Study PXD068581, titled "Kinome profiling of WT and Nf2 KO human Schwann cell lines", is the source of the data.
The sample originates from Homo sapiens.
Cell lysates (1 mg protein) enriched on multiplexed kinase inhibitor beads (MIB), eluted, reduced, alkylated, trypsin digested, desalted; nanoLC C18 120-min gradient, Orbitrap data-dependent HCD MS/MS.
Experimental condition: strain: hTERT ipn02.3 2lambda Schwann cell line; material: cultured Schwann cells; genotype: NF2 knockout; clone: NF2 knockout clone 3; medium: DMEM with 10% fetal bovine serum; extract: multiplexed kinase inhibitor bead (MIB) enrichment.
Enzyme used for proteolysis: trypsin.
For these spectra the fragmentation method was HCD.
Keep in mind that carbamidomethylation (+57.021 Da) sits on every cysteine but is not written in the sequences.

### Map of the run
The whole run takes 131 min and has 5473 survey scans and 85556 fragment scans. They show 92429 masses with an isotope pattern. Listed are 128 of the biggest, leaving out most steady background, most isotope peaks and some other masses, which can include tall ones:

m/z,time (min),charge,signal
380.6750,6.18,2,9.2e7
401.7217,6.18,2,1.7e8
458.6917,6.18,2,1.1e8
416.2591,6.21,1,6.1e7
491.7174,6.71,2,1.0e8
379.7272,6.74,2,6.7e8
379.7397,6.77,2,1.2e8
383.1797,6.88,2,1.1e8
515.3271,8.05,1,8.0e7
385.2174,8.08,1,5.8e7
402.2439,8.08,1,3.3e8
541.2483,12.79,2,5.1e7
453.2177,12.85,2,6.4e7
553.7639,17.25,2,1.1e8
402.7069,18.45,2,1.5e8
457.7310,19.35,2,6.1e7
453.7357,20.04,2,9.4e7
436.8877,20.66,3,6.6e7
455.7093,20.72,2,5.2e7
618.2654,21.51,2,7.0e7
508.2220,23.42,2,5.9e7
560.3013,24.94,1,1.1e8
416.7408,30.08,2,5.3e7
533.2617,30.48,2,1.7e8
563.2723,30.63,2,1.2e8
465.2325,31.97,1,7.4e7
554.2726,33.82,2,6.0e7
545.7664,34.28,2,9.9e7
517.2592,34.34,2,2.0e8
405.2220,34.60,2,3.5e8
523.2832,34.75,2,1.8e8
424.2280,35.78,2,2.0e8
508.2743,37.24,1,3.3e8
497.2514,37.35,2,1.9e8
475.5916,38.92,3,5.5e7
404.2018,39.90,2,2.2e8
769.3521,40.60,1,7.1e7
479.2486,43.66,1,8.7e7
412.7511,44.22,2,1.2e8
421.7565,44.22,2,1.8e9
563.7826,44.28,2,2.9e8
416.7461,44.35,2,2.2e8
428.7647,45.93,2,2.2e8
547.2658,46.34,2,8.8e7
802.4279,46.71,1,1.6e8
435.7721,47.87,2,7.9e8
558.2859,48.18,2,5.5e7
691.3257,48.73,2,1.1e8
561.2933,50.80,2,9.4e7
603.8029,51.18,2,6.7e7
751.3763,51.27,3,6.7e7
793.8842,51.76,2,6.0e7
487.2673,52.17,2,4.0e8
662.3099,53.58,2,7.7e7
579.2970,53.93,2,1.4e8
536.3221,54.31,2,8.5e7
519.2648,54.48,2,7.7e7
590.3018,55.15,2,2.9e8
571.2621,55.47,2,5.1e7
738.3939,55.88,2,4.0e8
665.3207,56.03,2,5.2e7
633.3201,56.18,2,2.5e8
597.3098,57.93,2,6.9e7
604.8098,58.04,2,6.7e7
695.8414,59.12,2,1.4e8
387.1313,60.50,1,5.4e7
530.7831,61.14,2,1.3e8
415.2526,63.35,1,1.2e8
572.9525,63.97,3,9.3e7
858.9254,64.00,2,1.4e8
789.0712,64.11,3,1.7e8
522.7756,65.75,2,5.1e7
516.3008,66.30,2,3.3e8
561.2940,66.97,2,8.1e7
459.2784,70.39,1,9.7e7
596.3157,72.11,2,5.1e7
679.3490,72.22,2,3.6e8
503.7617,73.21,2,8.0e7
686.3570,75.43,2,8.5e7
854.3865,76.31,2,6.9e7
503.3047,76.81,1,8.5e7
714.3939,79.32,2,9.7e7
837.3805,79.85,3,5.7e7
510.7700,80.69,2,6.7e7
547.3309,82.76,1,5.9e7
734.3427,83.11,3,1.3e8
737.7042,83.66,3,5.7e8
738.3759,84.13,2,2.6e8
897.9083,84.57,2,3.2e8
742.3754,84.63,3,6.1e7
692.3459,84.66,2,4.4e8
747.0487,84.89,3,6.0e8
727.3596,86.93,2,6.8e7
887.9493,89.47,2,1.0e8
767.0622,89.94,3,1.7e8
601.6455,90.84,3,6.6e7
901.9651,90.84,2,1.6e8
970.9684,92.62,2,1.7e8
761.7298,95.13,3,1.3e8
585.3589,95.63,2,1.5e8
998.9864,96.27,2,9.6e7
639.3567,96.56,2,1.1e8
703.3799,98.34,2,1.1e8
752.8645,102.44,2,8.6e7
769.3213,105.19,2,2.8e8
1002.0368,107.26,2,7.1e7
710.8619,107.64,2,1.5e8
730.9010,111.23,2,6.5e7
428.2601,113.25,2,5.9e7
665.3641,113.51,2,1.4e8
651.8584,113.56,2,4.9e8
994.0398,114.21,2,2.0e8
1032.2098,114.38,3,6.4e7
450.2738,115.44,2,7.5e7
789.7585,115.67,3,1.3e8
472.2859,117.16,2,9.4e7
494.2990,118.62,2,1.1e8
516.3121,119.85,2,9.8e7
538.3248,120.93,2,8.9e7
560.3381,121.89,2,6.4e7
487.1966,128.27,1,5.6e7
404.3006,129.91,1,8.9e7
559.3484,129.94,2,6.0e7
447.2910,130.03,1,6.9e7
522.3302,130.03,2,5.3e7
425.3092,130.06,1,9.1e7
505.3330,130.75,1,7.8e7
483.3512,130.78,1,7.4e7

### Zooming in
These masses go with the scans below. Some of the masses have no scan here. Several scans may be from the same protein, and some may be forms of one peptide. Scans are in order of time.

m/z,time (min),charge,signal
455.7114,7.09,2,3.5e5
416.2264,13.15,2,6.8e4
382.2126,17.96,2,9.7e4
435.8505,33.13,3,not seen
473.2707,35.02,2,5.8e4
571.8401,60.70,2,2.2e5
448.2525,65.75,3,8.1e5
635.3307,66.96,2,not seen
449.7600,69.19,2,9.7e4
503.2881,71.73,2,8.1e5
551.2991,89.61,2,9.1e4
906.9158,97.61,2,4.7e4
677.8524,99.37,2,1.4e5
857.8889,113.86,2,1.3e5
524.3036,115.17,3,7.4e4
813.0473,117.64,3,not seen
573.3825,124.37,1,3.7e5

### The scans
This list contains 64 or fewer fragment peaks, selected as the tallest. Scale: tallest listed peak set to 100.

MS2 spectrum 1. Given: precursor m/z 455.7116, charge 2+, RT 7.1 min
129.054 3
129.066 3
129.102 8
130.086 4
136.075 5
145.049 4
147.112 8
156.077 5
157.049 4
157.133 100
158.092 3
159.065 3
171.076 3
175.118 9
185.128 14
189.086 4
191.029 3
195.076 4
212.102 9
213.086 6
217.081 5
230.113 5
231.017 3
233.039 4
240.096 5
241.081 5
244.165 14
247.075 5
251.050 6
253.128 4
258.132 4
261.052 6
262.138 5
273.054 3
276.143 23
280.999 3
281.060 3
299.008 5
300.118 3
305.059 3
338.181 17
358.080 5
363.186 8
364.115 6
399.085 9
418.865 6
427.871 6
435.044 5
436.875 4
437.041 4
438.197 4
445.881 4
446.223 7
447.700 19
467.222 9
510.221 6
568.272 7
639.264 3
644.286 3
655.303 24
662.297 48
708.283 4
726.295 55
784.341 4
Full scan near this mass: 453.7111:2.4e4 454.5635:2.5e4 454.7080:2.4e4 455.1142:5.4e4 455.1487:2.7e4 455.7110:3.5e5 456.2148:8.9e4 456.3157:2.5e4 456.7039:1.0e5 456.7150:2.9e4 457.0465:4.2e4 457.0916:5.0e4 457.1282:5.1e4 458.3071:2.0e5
Best hit: AISEM(+15.99)TDK [high, 99%]
Assigned peaks: y1-H2O at 129.102; y1-NH3 at 130.086; y1 at 147.112; a2 at 157.133; b2 at 185.128; a3 at 244.165; y2 at 262.138; y3 at 363.186; int SEM(+15.99) at 364.115; y4-CH4SO at 446.223; y4 at 510.221; y5 at 639.264; y6-CH4SO at 662.297; y6-H2O at 708.283; y6 at 726.295

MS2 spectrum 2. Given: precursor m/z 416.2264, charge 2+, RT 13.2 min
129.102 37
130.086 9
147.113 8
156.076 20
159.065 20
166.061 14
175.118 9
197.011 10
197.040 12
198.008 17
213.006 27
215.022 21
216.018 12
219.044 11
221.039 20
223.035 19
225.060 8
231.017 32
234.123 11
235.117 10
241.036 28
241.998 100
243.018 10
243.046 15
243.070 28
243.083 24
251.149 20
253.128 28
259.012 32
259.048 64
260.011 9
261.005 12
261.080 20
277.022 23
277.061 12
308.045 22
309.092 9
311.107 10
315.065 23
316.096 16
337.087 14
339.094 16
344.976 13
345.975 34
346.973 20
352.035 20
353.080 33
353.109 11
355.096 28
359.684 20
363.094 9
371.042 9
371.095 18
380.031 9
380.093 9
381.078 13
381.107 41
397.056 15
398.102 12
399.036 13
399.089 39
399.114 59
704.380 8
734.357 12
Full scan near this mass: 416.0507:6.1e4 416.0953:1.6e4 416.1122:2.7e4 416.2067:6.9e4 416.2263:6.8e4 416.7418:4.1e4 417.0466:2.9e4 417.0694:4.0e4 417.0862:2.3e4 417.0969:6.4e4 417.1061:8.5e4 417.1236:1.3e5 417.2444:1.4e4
Best hit: LHSLQPH [low, 40%]
Assigned peaks: y1 at 156.076; y2-H2O at 235.117; b2 at 251.149; y2 at 253.128; y6 2+ at 359.684

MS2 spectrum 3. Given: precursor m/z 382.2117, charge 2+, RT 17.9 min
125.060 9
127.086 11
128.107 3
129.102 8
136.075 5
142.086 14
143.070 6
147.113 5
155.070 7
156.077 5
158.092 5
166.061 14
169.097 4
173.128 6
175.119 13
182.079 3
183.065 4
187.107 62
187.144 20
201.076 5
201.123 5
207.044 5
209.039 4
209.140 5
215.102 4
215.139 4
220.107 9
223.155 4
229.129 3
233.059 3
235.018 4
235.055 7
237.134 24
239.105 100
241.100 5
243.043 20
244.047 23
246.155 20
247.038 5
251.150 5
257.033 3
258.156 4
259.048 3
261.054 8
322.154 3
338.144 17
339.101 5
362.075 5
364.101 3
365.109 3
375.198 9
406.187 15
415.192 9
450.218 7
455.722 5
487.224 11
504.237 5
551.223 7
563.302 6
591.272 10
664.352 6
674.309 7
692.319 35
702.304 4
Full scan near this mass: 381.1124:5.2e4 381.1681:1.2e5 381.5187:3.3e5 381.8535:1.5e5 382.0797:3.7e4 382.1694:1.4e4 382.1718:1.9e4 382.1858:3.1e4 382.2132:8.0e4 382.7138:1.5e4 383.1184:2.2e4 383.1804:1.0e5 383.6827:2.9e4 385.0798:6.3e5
Best hit: VTLSTDK [fairly high, 90%]
Assigned peaks: y1-H2O at 129.102; y1 at 147.113; a2 at 173.128; b2 at 201.123; y4 at 450.218; y5 at 563.302; y6 at 664.352

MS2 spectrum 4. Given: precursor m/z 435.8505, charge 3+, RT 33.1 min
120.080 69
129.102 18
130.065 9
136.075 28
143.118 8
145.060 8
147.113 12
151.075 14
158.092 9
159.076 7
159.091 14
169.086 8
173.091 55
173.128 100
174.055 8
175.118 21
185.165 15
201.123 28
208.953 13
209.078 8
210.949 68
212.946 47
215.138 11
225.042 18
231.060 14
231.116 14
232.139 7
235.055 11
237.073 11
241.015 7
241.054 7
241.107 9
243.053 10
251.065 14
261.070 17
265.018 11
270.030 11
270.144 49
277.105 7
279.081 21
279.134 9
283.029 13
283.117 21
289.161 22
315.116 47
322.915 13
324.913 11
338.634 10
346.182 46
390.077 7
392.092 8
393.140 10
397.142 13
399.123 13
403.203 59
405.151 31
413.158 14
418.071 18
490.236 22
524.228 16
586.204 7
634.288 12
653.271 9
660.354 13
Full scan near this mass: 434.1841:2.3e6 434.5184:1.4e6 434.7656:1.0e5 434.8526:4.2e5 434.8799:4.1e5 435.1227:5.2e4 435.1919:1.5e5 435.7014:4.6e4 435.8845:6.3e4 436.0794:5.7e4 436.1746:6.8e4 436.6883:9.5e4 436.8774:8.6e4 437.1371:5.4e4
Best hit: (-17.03)-QCDNPHPANGGR [fairly high, 90%]
Assigned peaks: y1-NH3 at 158.092; y1 at 175.118; y2 at 232.139; y3 at 289.161; y4 at 403.203; prec 2+ at 653.271

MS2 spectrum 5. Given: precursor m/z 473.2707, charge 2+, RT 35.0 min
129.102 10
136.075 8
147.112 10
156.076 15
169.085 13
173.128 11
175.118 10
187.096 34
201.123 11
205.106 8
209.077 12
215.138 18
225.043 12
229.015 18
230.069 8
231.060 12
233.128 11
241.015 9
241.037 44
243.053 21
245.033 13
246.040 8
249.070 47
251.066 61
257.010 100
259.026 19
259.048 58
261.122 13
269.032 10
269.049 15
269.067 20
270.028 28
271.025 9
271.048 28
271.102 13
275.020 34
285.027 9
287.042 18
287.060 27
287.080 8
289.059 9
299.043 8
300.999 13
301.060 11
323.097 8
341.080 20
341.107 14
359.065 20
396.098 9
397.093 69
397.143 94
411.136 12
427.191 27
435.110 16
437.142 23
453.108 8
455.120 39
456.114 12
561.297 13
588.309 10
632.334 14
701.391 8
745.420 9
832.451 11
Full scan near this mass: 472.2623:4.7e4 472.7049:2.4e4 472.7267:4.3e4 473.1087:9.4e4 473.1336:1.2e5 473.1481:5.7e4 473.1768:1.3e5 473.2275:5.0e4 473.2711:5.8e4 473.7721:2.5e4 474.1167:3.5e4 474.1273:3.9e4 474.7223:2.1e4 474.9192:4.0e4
Best hit: ISLAAASGGAK [medium, 80%]
Assigned peaks: y1-H2O at 129.102; y1 at 147.112; a2 at 173.128; b2 at 201.123; y7 at 561.297; y8 at 632.334; y9 at 745.420; y10 at 832.451

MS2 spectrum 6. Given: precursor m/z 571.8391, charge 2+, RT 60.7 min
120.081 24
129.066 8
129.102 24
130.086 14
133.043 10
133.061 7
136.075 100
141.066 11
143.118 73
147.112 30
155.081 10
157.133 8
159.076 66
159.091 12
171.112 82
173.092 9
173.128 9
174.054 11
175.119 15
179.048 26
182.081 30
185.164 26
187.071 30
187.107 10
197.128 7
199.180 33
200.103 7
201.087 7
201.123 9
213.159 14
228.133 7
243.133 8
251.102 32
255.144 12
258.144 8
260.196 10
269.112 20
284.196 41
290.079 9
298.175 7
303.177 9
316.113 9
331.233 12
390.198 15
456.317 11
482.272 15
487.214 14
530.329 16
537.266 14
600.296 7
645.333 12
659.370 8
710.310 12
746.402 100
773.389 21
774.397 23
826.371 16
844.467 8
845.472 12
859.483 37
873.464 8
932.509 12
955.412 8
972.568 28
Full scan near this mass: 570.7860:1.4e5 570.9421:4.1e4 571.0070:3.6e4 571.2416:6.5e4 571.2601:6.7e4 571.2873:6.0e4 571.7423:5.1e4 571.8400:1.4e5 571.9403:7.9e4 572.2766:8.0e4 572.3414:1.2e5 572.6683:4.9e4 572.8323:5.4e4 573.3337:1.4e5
Best hit: AVLISEAQAIK [high, 99%]
Assigned peaks: y1-H2O at 129.102; y1-NH3 at 130.086; a2 at 143.118; y1 at 147.112; b2 at 171.112; y2 at 260.196; b3 at 284.196; y3 at 331.233; y5 at 530.329; y6 at 659.370; y7 at 746.402; y8 at 859.483; y9 at 972.568

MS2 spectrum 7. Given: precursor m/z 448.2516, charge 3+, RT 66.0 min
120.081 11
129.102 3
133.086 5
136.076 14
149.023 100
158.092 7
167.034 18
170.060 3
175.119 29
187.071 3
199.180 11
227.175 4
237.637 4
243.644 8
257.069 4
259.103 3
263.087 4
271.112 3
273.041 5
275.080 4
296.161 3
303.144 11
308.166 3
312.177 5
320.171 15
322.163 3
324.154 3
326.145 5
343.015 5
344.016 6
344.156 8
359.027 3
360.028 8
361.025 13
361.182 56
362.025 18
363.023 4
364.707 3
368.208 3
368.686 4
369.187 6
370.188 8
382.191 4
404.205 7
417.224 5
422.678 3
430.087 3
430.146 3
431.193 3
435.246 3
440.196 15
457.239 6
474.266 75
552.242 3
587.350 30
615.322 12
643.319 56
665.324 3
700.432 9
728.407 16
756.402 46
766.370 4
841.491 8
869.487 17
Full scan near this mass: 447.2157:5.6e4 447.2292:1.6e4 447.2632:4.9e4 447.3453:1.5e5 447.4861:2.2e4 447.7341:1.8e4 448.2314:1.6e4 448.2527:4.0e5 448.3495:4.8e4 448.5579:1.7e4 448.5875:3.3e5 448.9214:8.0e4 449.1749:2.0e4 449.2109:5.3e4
Best hit: YRPPELLLGER [high, 99%]
Assigned peaks: imm Y at 136.076; y1-NH3 at 158.092; y1 at 175.119; int GE at 187.071; int LL-CO at 199.180; int LL at 227.175; y4 2+ at 237.637; b2-NH3 at 303.144; b2 at 320.171; b5 2+ at 322.163; int PPE at 324.154; y3-NH3 at 344.156; y3 at 361.182; b6-NH3 2+ at 370.188; b3 at 417.224; b7 2+ at 435.246; y4-NH3 at 457.239; y4 at 474.266; y5 at 587.350; a5 at 615.322; b5 at 643.319; y6 at 700.432; a6 at 728.407; b6 at 756.402; a7 at 841.491; b7 at 869.487

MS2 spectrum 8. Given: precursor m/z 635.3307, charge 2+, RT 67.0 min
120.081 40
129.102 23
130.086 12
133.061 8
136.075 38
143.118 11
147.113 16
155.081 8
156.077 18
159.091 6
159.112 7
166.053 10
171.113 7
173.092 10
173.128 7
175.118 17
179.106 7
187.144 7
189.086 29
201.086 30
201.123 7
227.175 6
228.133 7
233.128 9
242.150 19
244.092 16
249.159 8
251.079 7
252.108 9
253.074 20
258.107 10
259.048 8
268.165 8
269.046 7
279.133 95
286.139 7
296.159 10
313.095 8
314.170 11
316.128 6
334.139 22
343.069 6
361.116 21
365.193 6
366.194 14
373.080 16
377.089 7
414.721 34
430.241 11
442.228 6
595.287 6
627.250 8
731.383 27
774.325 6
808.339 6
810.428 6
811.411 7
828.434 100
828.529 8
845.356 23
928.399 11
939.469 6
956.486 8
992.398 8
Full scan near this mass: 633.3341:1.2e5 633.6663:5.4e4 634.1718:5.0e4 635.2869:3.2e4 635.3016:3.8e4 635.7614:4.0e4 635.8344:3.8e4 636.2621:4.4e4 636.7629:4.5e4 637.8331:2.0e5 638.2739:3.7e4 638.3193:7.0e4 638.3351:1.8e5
Best hit: EALQPPGFPSAR [high, 99%]
Assigned peaks: imm F at 120.081; a2 at 173.092; y1 at 175.118; b2 at 201.086; b3-H2O at 296.159; b3 at 314.170; y7 2+ at 366.194; y8 2+ at 414.721; y4 at 430.241; b4 at 442.228; y7 at 731.383; y8-H2O at 810.428; y8-NH3 at 811.411; y8 at 828.434; y9-NH3 at 939.469; y9 at 956.486

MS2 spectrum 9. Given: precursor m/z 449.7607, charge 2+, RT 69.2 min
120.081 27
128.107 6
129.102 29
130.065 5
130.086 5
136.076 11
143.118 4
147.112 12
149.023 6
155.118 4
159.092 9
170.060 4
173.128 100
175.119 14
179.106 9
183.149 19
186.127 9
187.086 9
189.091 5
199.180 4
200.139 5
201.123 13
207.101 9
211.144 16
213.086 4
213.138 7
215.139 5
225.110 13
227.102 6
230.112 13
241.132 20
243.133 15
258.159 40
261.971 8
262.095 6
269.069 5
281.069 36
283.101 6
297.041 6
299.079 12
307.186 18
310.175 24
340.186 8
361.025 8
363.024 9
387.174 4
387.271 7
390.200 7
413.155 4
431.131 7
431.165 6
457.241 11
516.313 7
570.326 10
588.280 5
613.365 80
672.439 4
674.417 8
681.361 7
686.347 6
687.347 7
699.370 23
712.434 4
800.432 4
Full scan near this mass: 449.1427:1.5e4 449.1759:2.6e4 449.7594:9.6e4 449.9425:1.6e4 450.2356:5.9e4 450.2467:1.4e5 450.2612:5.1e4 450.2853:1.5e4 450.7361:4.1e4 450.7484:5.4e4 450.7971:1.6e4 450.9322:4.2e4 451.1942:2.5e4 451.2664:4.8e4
Best hit: WVPELVR [high, 99%]
Assigned peaks: imm W at 159.092; y1 at 175.119; a2 at 258.159; y5 2+ at 307.186; int PEL at 340.186; y3 at 387.271; y4 at 516.313; y5 at 613.365; y6 at 712.434

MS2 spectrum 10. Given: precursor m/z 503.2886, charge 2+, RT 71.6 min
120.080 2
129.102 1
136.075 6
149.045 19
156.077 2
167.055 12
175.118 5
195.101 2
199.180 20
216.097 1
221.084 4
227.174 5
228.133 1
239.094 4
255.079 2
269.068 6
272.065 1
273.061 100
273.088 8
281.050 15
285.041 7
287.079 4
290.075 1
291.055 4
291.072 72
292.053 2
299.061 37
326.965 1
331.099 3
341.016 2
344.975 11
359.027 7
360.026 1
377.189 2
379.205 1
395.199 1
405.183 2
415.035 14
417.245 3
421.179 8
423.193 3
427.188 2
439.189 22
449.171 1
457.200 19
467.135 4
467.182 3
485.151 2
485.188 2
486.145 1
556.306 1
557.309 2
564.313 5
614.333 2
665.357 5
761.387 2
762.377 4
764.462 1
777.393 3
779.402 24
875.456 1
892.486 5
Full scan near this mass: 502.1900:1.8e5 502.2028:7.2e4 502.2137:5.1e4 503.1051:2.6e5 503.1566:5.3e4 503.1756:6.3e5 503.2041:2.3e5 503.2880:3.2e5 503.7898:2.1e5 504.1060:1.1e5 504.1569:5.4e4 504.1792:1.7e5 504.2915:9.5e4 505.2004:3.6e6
Best hit: LLNTFLER [high, 99%]
Assigned peaks: imm F at 120.080; y1 at 175.118; a2 at 199.180; b2 at 227.174; y3 at 417.245; y4 at 564.313; y5 at 665.357; y6-H2O at 761.387; y6-NH3 at 762.377; y6 at 779.402; y7-NH3 at 875.456; y7 at 892.486

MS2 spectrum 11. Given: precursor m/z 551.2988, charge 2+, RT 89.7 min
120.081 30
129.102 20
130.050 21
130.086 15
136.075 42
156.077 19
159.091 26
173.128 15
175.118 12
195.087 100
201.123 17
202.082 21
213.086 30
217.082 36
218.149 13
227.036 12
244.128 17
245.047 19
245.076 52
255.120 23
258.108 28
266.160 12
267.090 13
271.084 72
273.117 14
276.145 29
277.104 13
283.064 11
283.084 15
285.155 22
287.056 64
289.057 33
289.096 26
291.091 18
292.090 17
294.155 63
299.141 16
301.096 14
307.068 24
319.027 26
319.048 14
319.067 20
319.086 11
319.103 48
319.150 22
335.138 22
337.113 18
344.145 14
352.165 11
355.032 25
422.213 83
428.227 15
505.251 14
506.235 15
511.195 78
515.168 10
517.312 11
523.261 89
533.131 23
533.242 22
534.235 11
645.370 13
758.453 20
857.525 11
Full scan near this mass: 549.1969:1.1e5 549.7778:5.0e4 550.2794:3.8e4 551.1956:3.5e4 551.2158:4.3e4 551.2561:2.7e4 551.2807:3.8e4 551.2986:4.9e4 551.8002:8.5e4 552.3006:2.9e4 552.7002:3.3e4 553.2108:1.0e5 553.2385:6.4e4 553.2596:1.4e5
Best hit: DEVIQWLAK [fairly high, 90%]
Assigned peaks: y1-H2O at 129.102; y1-NH3 at 130.086; imm W at 159.091; y2-NH3 at 201.123; a2 at 217.082; y2 at 218.149; b2 at 245.076; b3 at 344.145; y4 at 517.312; y5 at 645.370; y6 at 758.453; y7 at 857.525

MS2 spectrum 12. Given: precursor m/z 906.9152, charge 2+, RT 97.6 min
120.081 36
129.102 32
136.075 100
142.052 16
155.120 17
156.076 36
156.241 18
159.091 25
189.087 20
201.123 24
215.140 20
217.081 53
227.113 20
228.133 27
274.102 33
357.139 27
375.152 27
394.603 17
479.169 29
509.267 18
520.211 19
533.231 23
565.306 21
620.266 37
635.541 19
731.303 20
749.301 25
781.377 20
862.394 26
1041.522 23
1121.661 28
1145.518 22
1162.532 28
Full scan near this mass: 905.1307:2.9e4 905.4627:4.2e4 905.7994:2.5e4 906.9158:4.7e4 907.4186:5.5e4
Best hit: SEGTYLNSVIESHTEF [high, 99%]
Assigned peaks: imm F at 120.081; imm Y at 136.075; a2 at 189.087; b2 at 217.081; int LN at 228.133; b3 at 274.102; b4-H2O at 357.139; b4 at 375.152; b5-H2O at 520.211; y4 at 533.231; y5 at 620.266; y6-H2O at 731.303; y6 at 749.301; y7 at 862.394; y10-NH3 at 1145.518; y10 at 1162.532

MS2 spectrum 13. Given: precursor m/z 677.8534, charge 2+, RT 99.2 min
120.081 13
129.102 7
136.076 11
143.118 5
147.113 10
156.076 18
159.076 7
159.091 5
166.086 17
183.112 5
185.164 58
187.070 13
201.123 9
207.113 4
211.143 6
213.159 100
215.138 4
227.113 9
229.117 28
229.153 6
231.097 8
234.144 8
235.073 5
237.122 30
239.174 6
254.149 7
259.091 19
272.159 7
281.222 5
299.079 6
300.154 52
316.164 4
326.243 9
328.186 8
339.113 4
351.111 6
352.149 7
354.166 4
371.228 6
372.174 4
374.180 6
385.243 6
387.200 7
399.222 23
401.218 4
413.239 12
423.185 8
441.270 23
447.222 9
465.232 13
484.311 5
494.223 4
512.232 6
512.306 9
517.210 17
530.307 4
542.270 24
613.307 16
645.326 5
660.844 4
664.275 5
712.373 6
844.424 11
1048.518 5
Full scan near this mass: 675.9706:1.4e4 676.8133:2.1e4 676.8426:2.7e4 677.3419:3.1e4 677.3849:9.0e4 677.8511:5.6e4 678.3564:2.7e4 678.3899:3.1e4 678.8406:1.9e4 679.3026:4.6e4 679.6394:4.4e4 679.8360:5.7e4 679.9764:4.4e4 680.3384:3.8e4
Best hit: EELSALVAPAFAH [high, 99%]
Assigned peaks: imm F at 120.081; y1 at 156.076; y2 at 227.113; a2 at 231.097; b2 at 259.091; b3-H2O at 354.166; b3 at 372.174; y3 at 374.180; b5-H2O at 512.232; y5 at 542.270; y6 at 613.307; y7 at 712.373

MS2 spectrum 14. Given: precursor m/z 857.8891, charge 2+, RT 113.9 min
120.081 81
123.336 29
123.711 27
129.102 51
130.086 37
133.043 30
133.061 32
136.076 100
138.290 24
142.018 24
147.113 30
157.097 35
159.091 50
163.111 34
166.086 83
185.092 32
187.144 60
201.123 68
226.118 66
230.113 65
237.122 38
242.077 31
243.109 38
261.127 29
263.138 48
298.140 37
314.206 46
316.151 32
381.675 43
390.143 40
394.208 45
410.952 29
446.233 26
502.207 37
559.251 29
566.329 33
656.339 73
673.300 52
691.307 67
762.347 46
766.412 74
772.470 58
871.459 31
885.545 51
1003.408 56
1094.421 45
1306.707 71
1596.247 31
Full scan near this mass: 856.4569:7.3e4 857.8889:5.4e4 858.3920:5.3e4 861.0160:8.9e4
Best hit: NQM(+15.99)STIAGDCLLSAAF [fairly high, 90%]
Assigned peaks: imm F at 120.081; imm C(cam) at 133.043; y1 at 166.086; int SAA at 230.113; y2 at 237.122; b2 at 243.109; int LLS at 314.206; b3 at 390.143; b6-H2O at 673.300; b6 at 691.307; b7 at 762.347; b10 at 1094.421

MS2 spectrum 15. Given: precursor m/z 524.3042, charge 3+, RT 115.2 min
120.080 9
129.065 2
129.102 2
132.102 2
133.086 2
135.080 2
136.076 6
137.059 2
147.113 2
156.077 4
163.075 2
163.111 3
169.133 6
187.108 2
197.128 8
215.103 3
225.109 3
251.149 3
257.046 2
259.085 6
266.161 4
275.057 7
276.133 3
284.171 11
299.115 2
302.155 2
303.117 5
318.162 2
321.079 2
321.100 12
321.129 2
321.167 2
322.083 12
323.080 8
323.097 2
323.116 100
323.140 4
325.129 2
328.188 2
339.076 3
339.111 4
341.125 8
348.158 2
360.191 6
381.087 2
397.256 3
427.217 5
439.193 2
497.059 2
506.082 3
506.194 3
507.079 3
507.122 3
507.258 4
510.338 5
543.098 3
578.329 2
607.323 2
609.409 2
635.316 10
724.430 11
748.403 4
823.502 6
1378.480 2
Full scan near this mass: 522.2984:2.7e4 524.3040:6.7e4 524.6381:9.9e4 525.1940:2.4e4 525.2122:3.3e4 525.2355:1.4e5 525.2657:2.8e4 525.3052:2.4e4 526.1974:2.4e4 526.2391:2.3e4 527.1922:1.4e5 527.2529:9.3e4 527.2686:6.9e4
Best hit: PVYFQLVDVLLHK [high, 99%]
Assigned peaks: imm F at 120.080; y1-H2O at 129.102; imm Y at 136.076; y1 at 147.113; a2 at 169.133; b2 at 197.128; y2-H2O at 266.161; y2 at 284.171; int LVD at 328.188; b3 at 360.191; y3 at 397.256; int YFQ at 439.193; b4 at 507.258; y4 at 510.338; a5 at 607.323; y5 at 609.409; b5 at 635.316; y6 at 724.430; b6 at 748.403; y7 at 823.502

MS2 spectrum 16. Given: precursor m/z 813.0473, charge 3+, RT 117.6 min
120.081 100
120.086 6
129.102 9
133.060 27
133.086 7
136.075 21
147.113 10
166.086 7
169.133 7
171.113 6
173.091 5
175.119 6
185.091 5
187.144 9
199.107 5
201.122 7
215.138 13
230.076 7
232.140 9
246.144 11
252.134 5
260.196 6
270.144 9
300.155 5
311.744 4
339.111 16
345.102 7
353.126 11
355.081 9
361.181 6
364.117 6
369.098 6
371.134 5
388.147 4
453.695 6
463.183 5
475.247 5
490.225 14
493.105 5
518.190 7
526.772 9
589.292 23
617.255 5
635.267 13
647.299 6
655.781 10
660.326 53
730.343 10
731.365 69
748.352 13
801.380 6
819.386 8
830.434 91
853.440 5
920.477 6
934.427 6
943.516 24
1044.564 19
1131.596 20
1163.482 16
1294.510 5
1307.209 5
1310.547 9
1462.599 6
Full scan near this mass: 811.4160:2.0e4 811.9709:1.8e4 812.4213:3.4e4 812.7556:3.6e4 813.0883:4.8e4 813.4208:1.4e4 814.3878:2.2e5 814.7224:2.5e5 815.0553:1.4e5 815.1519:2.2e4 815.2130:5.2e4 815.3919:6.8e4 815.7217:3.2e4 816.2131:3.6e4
Best hit: not identified

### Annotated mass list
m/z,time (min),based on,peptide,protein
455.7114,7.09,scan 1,AISEM(+15.99)TDK,ARF4
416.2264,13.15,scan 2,LHSLQPH (only a guess),"DYNC1H1, if the peptide is right"
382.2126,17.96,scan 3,VTLSTDK,IARS1
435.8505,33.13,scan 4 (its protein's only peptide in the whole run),(-17.03)-QCDNPHPANGGR,ADAMTS2 (rests on one peptide)
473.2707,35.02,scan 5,ISLAAASGGAK (uncertain),"DYNC1H1, if the peptide is right"
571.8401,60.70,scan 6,AVLISEAQAIK,DYNC1H1
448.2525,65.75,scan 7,YRPPELLLGER,CDK9
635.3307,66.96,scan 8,EALQPPGFPSAR,IPO13
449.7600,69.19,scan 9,WVPELVR,IARS1
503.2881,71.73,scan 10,LLNTFLER,DYNC1H1
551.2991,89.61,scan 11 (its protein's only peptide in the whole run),DEVIQWLAK,CCNI (rests on one peptide)
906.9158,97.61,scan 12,SEGTYLNSVIESHTEF,IARS1
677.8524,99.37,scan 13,EELSALVAPAFAH,CAD
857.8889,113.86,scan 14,NQM(+15.99)STIAGDCLLSAAF,DYNC1H1
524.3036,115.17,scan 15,PVYFQLVDVLLHK,IPO13
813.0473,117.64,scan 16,no label,-
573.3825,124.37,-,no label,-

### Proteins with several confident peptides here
- Scans 3, 9 and 12: 3 peptides of Isoleucine--tRNA ligase, cytoplasmic (IARS1, P41252). These scans cover residues 435-441, 879-885 and 1017-1032 of its 1262 residues.
- Scans 6, 10 and 14: 3 peptides of Cytoplasmic dynein 1 heavy chain 1 (DYNC1H1, Q14204). These scans cover residues 3452-3462, 3498-3513 and 4264-4271 of its 4646 residues. Scans 2 and 5 may belong here too.
- Scans 8 and 15: 2 peptides of Importin-13 (IPO13, O94829). These scans cover residues 388-400 and 906-917 of its 963 residues.